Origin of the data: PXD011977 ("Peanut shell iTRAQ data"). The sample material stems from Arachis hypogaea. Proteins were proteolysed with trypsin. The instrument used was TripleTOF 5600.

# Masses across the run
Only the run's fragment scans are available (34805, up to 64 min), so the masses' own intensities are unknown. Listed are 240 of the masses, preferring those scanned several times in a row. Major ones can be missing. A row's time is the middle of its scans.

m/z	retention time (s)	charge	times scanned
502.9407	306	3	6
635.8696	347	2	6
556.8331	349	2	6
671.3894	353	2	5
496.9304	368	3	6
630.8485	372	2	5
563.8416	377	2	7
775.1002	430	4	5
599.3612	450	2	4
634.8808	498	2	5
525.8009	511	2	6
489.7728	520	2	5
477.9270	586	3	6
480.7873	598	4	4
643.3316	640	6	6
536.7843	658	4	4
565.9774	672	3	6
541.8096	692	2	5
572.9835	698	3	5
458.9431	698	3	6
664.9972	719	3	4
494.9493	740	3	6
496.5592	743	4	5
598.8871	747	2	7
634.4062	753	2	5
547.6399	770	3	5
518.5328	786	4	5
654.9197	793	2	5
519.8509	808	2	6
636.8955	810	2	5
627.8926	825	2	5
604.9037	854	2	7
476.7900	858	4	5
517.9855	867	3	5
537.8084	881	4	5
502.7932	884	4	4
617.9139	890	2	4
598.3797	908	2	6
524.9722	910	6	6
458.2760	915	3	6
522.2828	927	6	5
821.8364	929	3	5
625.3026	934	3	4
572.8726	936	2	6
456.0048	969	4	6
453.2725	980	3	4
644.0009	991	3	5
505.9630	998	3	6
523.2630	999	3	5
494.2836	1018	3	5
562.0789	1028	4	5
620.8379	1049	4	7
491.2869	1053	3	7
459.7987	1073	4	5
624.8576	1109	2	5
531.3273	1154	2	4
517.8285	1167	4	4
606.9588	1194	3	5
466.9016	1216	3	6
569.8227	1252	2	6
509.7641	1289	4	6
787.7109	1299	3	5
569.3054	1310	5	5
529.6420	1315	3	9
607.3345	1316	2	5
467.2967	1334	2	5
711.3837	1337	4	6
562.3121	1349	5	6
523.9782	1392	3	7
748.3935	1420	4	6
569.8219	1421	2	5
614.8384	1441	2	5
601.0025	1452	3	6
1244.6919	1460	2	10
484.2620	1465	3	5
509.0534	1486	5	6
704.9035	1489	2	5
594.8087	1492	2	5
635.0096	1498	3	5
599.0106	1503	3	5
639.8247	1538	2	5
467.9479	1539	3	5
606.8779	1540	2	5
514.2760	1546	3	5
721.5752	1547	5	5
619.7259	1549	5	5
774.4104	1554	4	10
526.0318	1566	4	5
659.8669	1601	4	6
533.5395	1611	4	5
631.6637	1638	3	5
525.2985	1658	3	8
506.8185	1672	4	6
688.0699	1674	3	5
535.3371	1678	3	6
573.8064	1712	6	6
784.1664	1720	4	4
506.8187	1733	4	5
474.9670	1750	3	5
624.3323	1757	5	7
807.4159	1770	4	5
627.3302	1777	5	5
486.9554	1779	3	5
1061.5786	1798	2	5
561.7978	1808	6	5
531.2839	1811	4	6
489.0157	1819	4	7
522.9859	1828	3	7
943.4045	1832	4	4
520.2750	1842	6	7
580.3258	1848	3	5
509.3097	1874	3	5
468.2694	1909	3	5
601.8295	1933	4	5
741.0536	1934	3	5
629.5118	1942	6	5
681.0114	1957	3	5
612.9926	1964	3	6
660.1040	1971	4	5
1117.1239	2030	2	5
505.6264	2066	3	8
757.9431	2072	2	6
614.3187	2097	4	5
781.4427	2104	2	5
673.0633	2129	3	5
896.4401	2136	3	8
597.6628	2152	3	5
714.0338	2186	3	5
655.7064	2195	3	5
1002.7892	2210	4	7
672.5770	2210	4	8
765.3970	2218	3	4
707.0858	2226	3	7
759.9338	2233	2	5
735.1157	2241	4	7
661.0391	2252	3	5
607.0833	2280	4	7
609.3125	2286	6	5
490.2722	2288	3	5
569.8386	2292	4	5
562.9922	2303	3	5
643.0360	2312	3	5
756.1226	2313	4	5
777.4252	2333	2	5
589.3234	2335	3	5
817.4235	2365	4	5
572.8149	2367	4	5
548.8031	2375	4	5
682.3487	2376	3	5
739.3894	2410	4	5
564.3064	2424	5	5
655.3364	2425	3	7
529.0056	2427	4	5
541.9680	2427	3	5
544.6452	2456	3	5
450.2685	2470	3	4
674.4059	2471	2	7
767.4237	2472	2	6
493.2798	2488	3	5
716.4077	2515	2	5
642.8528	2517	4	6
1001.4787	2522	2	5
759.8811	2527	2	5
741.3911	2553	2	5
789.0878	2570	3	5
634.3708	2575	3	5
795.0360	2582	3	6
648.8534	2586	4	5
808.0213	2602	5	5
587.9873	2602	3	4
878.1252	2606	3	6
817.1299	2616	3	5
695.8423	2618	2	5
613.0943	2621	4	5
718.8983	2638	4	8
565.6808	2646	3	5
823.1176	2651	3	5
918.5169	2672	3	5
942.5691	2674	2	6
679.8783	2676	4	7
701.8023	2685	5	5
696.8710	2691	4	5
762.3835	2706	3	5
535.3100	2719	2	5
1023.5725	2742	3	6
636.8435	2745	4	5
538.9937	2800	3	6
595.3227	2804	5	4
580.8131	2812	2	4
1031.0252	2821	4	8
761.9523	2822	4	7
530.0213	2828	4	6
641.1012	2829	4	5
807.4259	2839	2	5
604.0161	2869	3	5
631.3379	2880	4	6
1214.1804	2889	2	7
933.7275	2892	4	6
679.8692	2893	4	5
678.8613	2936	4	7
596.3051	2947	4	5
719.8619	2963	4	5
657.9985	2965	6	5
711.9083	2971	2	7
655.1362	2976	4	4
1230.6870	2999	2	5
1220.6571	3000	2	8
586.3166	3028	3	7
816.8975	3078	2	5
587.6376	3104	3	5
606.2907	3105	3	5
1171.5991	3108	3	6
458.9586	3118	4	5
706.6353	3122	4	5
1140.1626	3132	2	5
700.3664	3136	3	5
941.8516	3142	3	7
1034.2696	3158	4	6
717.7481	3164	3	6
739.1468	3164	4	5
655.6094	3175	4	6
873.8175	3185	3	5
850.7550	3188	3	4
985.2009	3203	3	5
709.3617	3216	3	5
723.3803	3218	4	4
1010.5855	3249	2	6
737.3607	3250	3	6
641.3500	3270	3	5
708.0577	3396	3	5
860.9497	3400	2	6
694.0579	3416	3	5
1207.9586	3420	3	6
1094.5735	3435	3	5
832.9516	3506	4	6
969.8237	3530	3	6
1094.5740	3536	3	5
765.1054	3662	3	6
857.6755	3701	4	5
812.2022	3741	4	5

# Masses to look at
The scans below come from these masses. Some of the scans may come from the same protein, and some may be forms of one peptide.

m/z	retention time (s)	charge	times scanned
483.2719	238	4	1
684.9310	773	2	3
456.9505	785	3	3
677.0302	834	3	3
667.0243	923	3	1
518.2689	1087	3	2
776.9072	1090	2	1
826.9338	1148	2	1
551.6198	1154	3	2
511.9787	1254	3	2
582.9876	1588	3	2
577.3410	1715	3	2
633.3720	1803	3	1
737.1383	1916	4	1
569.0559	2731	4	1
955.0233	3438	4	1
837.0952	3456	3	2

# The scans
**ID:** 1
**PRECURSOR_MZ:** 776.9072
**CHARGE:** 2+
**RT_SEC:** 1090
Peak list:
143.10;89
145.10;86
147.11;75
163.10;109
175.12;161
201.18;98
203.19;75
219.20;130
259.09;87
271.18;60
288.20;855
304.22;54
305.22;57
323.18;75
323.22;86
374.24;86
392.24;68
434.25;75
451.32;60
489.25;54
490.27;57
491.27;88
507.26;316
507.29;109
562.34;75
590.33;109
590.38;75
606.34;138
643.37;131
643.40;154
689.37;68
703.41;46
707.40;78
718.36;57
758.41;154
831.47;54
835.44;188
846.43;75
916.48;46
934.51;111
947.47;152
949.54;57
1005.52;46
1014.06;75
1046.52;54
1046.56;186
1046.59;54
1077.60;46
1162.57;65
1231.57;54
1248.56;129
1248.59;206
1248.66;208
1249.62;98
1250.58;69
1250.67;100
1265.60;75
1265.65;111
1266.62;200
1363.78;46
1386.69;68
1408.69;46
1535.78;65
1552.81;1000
Sequence: [+304.2054]-SDVTQVESDIR (almost certain, 99%)
Fragment matches: y1 = 175.12; y2-NH3 = 271.18; y2 = 288.20; b1 = 392.24; y4 = 490.27; b3 = 606.34; b4-H2O = 689.37; b4 = 707.40; y6 = 718.36; b5 = 835.44; y7 = 846.43; b6 = 934.51; y8 = 947.47; b7-NH3 = 1046.52; y9 = 1046.56; b9-NH3 = 1248.59; b9 = 1265.60; parent = 1552.81

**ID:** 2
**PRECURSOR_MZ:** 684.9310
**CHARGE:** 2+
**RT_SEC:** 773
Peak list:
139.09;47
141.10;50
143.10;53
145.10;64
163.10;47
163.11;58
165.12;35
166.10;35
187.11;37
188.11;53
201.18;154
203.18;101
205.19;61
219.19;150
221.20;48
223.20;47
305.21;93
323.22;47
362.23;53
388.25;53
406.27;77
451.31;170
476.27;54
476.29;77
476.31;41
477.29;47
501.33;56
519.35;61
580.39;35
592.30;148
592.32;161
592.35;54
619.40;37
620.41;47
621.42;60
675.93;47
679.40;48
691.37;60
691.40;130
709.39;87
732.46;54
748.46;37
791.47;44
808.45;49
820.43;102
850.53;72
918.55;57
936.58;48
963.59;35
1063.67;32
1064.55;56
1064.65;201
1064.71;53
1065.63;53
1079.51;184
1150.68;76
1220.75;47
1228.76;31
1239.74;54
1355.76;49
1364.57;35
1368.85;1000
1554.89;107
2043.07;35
Sequence: [+304.2054]-TLTQGLK[+304.2054] (more likely than not, 65%); else anything else (less likely, 35%)
Fragment matches: tag ion = 305.21; b1 = 406.27; y1 = 451.31; b2-H2O = 501.33; b2 = 519.35; y3 = 621.42; parent-H2O 2+ = 675.93; y4-NH3 = 732.46; b4 = 748.46; y5 = 850.53; b6 = 918.55

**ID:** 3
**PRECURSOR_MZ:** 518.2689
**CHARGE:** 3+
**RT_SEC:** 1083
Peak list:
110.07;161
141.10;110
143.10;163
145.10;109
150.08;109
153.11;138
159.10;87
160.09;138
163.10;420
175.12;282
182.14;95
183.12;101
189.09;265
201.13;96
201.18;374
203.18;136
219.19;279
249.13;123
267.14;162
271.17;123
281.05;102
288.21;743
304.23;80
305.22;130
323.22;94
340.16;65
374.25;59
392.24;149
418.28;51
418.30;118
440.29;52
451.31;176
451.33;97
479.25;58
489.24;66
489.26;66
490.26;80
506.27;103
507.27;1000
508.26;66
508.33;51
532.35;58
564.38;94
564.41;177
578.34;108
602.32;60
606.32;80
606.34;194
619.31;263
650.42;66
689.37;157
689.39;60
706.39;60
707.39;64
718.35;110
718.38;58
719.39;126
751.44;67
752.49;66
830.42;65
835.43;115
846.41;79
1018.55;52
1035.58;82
Same neutral mass as scan 1, at another charge and at about the same time. The peaks in common include scan 1's b1, b3, b4, b5, y1, y2 and y4.
Sequence: [+304.2054]-SDVTQVESDIR (almost certain, 99%)
Fragment matches: y1 = 175.12; y2-NH3 = 271.17; y2 = 288.21; tag ion = 305.22; b1 = 392.24; b2-H2O = 489.26; y4 = 490.26; b2 = 507.27; a3 = 578.34; b3 = 606.34; y5 = 619.31; b4-H2O = 689.37; b4 = 707.39; y6 = 718.38; b5 = 835.43

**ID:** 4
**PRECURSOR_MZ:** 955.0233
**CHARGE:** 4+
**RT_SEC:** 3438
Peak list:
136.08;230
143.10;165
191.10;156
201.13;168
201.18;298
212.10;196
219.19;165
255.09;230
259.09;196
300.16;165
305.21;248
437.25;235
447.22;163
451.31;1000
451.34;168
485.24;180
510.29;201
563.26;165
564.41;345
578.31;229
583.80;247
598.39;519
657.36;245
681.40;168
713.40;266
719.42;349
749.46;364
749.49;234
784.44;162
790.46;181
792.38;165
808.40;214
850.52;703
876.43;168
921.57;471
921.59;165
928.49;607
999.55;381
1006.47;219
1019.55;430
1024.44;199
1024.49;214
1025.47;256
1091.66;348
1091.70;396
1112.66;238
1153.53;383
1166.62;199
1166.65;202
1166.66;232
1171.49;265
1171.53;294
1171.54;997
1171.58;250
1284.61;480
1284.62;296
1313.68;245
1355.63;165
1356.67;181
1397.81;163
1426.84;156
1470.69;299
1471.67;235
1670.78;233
Sequence: [+304.2054]-TAELATQFFINPATSQPNVSGLILAGSADFK[+304.2054] (highly likely, 90%)
Fragment matches: tag ion = 305.21; y1 = 451.31; y2 = 598.39; y3 = 713.40; b4 = 719.42; y4 = 784.44; b5 = 790.46; y6 = 928.49; y7 = 999.55; b7 = 1019.55; b8 = 1166.62; b9 = 1313.68
Probably mixed in: [+304.2054]-SGETEDTFIADLSVGLATGQIK[+304.2054], charge 3, m/z 954.19; its peaks: y5 = 850.52; y8 = 1091.66; b8 = 1171.53; b9 = 1284.61; b13 = 1670.78

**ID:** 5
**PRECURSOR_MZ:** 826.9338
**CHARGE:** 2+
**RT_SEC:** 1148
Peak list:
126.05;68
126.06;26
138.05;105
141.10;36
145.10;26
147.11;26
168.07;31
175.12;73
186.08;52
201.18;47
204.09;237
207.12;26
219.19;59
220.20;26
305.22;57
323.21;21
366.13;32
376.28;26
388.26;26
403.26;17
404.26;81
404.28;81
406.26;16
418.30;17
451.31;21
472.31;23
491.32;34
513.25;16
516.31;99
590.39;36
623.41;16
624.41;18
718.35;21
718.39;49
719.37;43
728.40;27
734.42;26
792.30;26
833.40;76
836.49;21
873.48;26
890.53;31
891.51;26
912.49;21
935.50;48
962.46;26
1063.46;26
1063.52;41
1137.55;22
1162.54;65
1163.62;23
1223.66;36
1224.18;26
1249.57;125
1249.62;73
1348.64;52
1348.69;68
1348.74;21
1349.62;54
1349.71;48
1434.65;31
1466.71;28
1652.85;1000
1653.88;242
Sequence: [+304.2054]-VSVTEDSDELVR (almost certain, 99%)
Fragment matches: a1 = 376.28; b1 = 404.28; b2 = 491.32; y4 = 516.31; b3 = 590.39; y6 = 718.39; y7 = 833.40; b6 = 935.50; y8 = 962.46; b8 = 1137.55; y10 = 1162.54; y11 = 1249.57

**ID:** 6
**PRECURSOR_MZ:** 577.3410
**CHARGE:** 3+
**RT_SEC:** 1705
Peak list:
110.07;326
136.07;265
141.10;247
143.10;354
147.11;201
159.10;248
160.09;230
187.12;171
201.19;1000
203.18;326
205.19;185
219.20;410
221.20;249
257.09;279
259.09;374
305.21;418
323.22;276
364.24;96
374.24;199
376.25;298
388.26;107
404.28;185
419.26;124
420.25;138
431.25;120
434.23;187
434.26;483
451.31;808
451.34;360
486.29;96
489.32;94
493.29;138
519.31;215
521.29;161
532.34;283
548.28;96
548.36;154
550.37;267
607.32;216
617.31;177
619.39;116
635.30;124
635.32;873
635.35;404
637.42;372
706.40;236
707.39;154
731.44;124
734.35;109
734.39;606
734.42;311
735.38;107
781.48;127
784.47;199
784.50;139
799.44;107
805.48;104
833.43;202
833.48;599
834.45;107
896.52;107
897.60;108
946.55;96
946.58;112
Sequence: [+304.2054]-ESNVVIFSVK[+304.2054] (highly likely, 90%)
Fragment matches: tag ion = 305.21; b1 = 434.26; y1 = 451.31; a2 = 493.29; b2 = 521.29; y7 2+ = 548.36; b3-H2O = 617.31; b3 = 635.32; y3 = 637.42; a4 = 706.40; b4 = 734.39; y4 = 784.47; b5 = 833.48; b6 = 946.55

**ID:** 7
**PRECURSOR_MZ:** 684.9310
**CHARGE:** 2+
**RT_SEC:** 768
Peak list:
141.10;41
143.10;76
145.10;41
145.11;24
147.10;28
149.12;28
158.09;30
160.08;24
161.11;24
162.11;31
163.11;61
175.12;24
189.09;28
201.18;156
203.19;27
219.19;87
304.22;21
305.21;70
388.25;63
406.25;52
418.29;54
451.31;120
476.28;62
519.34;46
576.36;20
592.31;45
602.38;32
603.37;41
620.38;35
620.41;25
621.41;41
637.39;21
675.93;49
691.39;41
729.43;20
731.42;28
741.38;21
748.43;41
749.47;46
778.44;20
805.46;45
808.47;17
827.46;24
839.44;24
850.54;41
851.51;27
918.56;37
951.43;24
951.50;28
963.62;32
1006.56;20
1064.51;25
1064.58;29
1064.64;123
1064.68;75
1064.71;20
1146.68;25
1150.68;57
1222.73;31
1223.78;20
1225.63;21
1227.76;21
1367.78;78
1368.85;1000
Sequence: [+304.2054]-TLTQGLK[+304.2054] (highly likely, 95%)
Fragment matches: b1 = 406.25; y1 = 451.31; b2 = 519.34; b3-H2O = 602.38; b3 = 620.38; y3 = 621.41; parent-H2O 2+ = 675.93; b4-NH3 = 731.42; y4 = 749.47; b5 = 805.46; y5 = 850.54; b6 = 918.56; y6 = 963.62; parent = 1368.85

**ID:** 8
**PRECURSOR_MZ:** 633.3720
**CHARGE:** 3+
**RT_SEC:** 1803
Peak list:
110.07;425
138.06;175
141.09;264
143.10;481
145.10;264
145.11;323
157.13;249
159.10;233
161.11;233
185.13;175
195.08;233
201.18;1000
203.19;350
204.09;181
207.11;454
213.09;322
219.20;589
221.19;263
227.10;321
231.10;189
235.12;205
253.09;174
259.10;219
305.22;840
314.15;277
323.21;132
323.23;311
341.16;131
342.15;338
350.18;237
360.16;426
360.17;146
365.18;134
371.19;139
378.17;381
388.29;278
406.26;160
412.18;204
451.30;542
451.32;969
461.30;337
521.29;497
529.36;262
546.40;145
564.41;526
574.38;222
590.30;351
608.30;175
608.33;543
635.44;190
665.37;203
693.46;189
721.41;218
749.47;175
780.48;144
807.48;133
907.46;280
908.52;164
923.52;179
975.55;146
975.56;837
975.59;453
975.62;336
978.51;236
Sequence: [+42.0106]-TSFLK[+304.2054]PENALK[+304.2054] (almost certain, 99%)
Fragment matches: b2-H2O = 213.09; b2 = 231.10; tag ion = 305.22; b3-H2O = 360.16; b3 = 378.17; y1 = 451.32; y2-H2O = 546.40; y2 = 564.41; y3 = 635.44; y4 = 749.47; y6 = 975.59

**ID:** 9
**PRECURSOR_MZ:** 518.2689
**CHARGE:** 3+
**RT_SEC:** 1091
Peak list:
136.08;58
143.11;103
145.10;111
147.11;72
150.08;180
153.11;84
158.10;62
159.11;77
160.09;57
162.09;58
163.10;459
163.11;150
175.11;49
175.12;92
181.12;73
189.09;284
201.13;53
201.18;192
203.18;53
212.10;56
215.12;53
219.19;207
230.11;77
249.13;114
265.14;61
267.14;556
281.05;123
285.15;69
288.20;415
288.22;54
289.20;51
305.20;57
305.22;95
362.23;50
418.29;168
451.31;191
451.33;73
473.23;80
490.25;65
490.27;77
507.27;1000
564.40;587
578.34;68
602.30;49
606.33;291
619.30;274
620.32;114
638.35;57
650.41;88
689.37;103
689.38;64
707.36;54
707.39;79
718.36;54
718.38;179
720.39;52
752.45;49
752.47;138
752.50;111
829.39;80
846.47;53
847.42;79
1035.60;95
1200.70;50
The same precursor as scan 3 and at about the same time. The peaks in common include scan 3's b2, b3, b4, y1, y2, y4, y5 and y6.
Sequence: [+304.2054]-SDVTQVESDIR (almost certain, 99%)
Fragment matches: y1 = 175.12; y2 = 288.20; tag ion = 305.22; y4-NH3 = 473.23; y4 = 490.27; b2 = 507.27; a3 = 578.34; b3 = 606.33; y5 = 619.30; b4-H2O = 689.37; b4 = 707.39; y6 = 718.38

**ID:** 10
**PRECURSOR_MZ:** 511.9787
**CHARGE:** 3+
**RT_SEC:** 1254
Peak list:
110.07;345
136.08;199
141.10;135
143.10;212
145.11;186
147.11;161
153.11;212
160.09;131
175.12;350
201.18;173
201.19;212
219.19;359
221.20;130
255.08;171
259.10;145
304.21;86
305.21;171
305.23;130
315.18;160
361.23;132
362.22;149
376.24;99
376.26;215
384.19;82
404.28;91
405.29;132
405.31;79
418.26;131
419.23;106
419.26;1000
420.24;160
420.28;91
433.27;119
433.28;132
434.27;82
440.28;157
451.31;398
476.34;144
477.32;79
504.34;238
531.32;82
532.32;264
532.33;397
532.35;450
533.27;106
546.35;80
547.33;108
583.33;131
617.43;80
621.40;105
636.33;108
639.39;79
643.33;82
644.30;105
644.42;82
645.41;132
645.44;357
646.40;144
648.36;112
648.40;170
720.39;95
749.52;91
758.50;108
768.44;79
Sequence: no confident match

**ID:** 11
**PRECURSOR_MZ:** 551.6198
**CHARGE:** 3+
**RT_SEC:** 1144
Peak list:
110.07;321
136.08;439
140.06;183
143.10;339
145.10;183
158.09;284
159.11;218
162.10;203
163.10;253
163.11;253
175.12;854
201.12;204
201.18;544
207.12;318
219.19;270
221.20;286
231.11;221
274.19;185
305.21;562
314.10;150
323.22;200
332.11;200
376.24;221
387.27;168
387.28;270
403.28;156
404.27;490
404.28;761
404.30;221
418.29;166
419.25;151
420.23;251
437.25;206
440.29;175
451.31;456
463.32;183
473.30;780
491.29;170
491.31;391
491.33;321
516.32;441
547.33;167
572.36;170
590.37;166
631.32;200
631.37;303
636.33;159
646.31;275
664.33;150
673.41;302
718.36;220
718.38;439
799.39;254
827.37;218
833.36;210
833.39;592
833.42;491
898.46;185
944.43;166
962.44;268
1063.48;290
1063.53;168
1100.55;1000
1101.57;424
The same neutral mass as scan 5, at another charge and at about the same time. Shared peaks include that scan's b1, b2, y4, y6, y7 and y8.
Sequence: [+304.2054]-VSVTEDSDELVR (almost certain, 99%)
Fragment matches: y1-NH3 = 158.09; y1 = 175.12; y2 = 274.19; tag ion = 305.21; y3 = 387.27; b1 = 404.28; a2 = 463.32; b2-H2O = 473.30; b2 = 491.31; y4 = 516.32; b3-H2O = 572.36; b3 = 590.37; b4-H2O = 673.41; y6 = 718.38; y7 = 833.39; y8-H2O = 944.43; y8 = 962.44; y9 = 1063.48

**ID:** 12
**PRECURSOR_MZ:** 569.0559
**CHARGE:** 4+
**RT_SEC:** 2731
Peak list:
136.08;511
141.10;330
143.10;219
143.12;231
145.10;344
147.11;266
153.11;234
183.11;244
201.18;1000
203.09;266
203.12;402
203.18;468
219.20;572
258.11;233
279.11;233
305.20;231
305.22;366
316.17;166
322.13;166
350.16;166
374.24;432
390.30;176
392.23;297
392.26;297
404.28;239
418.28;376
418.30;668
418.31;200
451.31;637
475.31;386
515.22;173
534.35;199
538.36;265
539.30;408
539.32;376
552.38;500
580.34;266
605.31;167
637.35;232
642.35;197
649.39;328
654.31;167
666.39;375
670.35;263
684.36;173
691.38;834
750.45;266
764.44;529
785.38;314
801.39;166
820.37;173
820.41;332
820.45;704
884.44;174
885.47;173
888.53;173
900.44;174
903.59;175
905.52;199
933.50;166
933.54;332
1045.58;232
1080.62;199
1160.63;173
Sequence: [+304.2054]-LGTDELFMAINPDTK[+304.2054] (more likely than not, 80%); else anything else (less likely, 20%)
Fragment matches: internal MAI = 316.17; a1 = 390.30; b1 = 418.30; y1 = 451.31; b2 = 475.31; y2-H2O = 534.35; y3-H2O = 649.39; b4 = 691.38; y4 = 764.44; b5 = 820.45; b6 = 933.54; y7-NH3 = 1045.58

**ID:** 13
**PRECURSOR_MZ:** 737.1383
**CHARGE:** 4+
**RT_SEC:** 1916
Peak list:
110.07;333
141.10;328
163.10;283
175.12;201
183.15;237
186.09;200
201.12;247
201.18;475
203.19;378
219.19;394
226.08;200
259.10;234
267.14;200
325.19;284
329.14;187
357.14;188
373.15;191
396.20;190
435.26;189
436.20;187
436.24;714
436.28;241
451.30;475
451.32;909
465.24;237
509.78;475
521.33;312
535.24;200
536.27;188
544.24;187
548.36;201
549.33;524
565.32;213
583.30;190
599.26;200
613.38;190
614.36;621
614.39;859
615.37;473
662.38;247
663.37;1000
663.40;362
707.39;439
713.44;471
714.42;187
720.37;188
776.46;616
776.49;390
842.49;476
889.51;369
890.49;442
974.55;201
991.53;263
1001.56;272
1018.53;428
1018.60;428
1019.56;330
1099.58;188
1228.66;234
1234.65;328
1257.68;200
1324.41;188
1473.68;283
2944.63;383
Sequence: [+304.2054]-MLNLNQPINASSTTANEEVYK[+304.2054] (highly likely, 90%)
Fragment matches: b1 = 436.24; y1 = 451.32; a2 = 521.33; b2 = 549.33; y2 = 614.39; b3 = 663.37; y3 = 713.44; b4 = 776.46; y4 = 842.49; b5 = 890.49; y8 = 1257.68

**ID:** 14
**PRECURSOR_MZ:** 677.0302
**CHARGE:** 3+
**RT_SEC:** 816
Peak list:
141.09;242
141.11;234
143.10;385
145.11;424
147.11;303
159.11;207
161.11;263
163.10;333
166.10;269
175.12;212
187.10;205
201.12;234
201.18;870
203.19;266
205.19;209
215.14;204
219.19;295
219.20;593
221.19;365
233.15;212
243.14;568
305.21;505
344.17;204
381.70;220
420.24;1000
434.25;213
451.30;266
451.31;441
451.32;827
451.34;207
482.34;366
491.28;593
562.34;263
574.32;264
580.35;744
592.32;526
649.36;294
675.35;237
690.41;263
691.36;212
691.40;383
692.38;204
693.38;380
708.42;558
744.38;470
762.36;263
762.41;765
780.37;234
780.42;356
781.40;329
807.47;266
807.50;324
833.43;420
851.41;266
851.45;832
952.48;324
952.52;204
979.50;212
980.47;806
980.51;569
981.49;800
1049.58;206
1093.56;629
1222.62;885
Sequence: [+304.2054]-DATTSAELEVQEK[+304.2054] (almost certain, 99%)
Fragment matches: tag ion = 305.21; b1 = 420.24; y1 = 451.32; b2 = 491.28; b3-H2O = 574.32; y2 = 580.35; b3 = 592.32; b4-H2O = 675.35; y3-H2O = 690.41; y3-NH3 = 691.40; b4 = 693.38; y3 = 708.42; b5-H2O = 762.41; b5 = 780.42; y4 = 807.50; b6-H2O = 833.43; b6 = 851.45; b7 = 980.47; b8 = 1093.56; b9 = 1222.62

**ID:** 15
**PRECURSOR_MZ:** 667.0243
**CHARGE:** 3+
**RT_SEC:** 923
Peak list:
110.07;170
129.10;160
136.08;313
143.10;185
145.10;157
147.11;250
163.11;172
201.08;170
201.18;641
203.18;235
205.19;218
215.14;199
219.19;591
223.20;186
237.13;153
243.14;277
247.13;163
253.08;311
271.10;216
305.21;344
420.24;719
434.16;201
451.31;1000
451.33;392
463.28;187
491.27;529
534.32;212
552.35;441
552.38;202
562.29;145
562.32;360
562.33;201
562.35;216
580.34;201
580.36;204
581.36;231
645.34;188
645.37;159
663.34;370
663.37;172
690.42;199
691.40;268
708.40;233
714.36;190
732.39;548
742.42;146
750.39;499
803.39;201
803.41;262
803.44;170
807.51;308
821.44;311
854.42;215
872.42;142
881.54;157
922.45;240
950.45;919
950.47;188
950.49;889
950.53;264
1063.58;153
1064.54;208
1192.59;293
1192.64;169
Sequence: [+304.2054]-DAATSAELEVQEK[+304.2054] (almost certain, 99%)
Fragment matches: tag ion = 305.21; b1 = 420.24; y1 = 451.31; a2 = 463.28; b2 = 491.27; a3 = 534.32; b3 = 562.32; y2-H2O = 562.35; y2 = 580.36; b4-H2O = 645.34; b4 = 663.37; y3-H2O = 690.42; y3-NH3 = 691.40; b5-H2O = 732.39; b5 = 750.39; b6-H2O = 803.41; b6 = 821.44; b7 = 950.47; b9 = 1192.59

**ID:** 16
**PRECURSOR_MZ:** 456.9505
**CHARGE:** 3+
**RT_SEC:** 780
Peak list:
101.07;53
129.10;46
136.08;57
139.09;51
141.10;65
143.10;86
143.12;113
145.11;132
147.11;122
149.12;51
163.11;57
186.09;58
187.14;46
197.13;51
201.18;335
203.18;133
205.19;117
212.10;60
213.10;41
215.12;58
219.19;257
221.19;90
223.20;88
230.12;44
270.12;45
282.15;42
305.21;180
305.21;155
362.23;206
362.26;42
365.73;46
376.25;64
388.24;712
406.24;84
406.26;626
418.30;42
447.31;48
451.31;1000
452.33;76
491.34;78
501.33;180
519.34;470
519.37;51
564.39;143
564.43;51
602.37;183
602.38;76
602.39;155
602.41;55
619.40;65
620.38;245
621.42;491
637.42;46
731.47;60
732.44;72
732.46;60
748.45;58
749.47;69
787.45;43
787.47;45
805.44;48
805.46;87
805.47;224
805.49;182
Same neutral mass as scan 7, at another charge and at about the same time. Recurring here: scan 7's b1, b2, b3, b5, y1, y3 and y4.
Sequence: [+304.2054]-TLTQGLK[+304.2054] (almost certain, 99%)
Fragment matches: tag ion = 305.21; b1 = 406.26; y1 = 451.31; a2 = 491.34; b2-H2O = 501.33; b2 = 519.34; y2 = 564.39; b3-H2O = 602.38; b3 = 620.38; y3 = 621.42; y4-NH3 = 732.44; y4 = 749.47; b5-H2O = 787.45; b5 = 805.47

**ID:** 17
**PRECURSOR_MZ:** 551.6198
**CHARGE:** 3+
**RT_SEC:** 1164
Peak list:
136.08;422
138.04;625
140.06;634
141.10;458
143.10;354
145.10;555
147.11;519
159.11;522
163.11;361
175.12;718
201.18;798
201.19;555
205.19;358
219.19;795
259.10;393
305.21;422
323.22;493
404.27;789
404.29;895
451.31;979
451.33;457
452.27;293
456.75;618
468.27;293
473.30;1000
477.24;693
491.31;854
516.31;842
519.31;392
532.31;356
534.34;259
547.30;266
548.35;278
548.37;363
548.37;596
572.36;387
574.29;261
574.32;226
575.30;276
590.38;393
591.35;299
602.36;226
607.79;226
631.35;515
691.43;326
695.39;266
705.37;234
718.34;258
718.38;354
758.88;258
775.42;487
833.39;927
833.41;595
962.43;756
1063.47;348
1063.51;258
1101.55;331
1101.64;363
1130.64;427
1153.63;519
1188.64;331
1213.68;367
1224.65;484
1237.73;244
Same precursor as scan 11 and at about the same time. Recurring here: that scan's b2, b3, y1, y4, y6, y7, y8 and y9.
Sequence: [+304.2054]-VSVTEDSDELVR (almost certain, 99%)
Fragment matches: y1 = 175.12; tag ion = 305.21; b1 = 404.29; b2-H2O = 473.30; b2 = 491.31; y4 = 516.31; b3 = 590.38; y5 = 631.35; b4 = 691.43; y6 = 718.38; y7 = 833.39; y8 = 962.43; y9 = 1063.51

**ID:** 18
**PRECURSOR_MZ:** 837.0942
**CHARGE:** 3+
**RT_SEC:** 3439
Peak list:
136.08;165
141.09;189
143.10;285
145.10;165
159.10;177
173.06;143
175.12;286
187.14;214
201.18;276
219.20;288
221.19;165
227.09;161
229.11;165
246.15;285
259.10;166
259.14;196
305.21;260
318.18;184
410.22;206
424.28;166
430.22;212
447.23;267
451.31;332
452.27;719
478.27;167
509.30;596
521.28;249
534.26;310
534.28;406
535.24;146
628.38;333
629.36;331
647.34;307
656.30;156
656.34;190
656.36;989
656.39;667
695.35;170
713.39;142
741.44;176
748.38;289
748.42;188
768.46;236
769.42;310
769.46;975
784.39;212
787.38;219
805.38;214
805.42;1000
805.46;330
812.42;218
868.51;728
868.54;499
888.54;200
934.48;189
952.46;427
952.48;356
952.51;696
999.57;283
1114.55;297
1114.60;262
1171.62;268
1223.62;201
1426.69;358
Sequence: [+304.2054]-FGFIVMDGN[+0.9840]GTLFGTLSGNTR (about even, 60%); else [+304.2054]-FGFIVMDGNGTLFGTLSGNTR with an M+1 precursor (less likely, 30%)
Fragment matches for the leading candidate: internal DG = 173.06; y1 = 175.12; y2-NH3 = 259.14; tag ion = 305.21; a1 = 424.28; y4 = 447.23; b2 = 509.30; y5 = 534.26; a3 = 628.38; y6 = 647.34; b3 = 656.36; y7 = 748.38; b4 = 769.46; y8 = 805.42; b5 = 868.54; y9-H2O = 934.48; y9 = 952.48; b6 = 999.57; b7 = 1114.60; b8 = 1171.62; y12 = 1223.62; b11-H2O = 1426.69

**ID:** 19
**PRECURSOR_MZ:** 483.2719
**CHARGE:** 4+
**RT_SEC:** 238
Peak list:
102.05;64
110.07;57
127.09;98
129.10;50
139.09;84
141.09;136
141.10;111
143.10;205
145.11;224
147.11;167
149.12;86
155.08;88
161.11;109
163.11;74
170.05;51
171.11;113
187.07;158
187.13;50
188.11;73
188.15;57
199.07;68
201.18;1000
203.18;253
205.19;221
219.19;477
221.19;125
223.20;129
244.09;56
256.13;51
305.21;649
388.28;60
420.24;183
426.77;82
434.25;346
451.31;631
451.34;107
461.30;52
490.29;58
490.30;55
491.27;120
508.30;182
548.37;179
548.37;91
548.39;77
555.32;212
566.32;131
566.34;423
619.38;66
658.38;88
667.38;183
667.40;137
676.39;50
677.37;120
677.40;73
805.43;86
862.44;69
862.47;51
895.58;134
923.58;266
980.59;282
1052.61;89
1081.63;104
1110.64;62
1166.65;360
Sequence: [+304.2054]-EGK[+304.2054]GEGPTDK[+304.2054] (almost certain, 99%)
Fragment matches: imm. E = 102.05; internal GEG = 244.09; tag ion = 305.21; b1 = 434.25; y1 = 451.31; b2 = 491.27; b5 2+ = 555.32; y2 = 566.34; y3 = 667.38; internal GK[+304.2054]GE = 676.39; a3 = 895.58; b3 = 923.58; b4 = 980.59; b6 = 1166.65

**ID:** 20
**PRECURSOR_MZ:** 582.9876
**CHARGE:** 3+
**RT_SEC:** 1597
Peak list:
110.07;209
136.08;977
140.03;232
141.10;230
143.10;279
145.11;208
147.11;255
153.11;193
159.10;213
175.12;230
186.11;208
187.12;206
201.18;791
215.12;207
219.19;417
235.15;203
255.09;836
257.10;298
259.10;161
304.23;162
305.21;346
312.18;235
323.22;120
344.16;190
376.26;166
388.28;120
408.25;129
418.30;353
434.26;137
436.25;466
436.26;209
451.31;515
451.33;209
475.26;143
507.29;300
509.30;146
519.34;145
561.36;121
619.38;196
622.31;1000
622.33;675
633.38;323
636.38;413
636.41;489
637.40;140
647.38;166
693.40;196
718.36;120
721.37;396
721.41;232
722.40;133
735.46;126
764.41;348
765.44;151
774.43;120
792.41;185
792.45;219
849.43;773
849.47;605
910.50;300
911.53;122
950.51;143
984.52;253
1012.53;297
Sequence: [+304.2054]-MADVAGYVGQK[+304.2054] (almost certain, 99%)
Fragment matches: imm. Y = 136.08; a1 = 408.25; b1 = 436.25; y1 = 451.31; b2 = 507.29; y2-H2O = 561.36; y3-NH3 = 619.38; b3 = 622.31; y3 = 636.41; b4 = 721.37; y4 = 735.46; a5 = 764.41; b5 = 792.41; b6 = 849.43

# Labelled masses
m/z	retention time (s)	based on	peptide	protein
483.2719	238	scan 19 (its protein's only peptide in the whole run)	[+304.2054]-EGK[+304.2054]GEGPTDK[+304.2054]	Uncharacterized protein (A0A444WVW5) (rests on one peptide)
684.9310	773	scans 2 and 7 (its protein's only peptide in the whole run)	[+304.2054]-TLTQGLK[+304.2054]	plastoquinol--plastocyanin reductase (A0A445E0E4) (rests on one peptide)
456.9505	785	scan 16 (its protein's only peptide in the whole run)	[+304.2054]-TLTQGLK[+304.2054]	plastoquinol--plastocyanin reductase (A0A445E0E4) (rests on one peptide)
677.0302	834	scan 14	[+304.2054]-DATTSAELEVQEK[+304.2054]	eRF1/Pelota-like N-terminal domain-containing protein (A0A445CT80)
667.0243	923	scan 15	[+304.2054]-DAATSAELEVQEK[+304.2054]	a variant or close relative of eRF1/Pelota-like N-terminal domain-containing protein (A0A445CT80)
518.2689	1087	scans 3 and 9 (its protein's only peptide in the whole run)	[+304.2054]-SDVTQVESDIR	PWWP domain-containing protein (A0A444XR19) (rests on one peptide)
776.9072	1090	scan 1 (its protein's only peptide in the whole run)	[+304.2054]-SDVTQVESDIR	PWWP domain-containing protein (A0A444XR19) (rests on one peptide)
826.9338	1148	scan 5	[+304.2054]-VSVTEDSDELVR	Translation initiation factor eIF2B subunit epsilon (A0A445CNQ1)
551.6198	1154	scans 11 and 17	[+304.2054]-VSVTEDSDELVR	Translation initiation factor eIF2B subunit epsilon (A0A445CNQ1)
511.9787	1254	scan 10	not assigned	-
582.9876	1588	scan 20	[+304.2054]-MADVAGYVGQK[+304.2054]	Ahy_A06g029932 (or a close relative)
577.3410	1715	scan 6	[+304.2054]-ESNVVIFSVK[+304.2054]	-
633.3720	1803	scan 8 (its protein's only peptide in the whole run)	[+42.0106]-TSFLK[+304.2054]PENALK[+304.2054]	Eukaryotic translation initiation factor 3 subunit A (A0A444YMJ1) (rests on one peptide)
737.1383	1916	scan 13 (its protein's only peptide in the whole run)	[+304.2054]-MLNLNQPINASSTTANEEVYK[+304.2054]	SEC1 family transport protein SLY1 (A0A444ZT86) (rests on one peptide)
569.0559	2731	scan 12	[+304.2054]-LGTDELFMAINPDTK[+304.2054] (uncertain)	Translation initiation factor eIF2B subunit epsilon (A0A445CNQ1), if the peptide is right
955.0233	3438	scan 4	[+304.2054]-TAELATQFFINPATSQPNVSGLILAGSADFK[+304.2054]	eRF1/Pelota-like N-terminal domain-containing protein (A0A445CT80)
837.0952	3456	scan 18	[+304.2054]-FGFIVMDGN[+0.9840]GTLFGTLSGNTR (uncertain)	eRF1/Pelota-like N-terminal domain-containing protein (A0A445CT80)

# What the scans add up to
- Scans 4, 14, 15 and 18: 4 peptides of eRF1/Pelota-like N-terminal domain-containing protein (Ahy_A06g029360, A0A445CT80) or of its close relatives.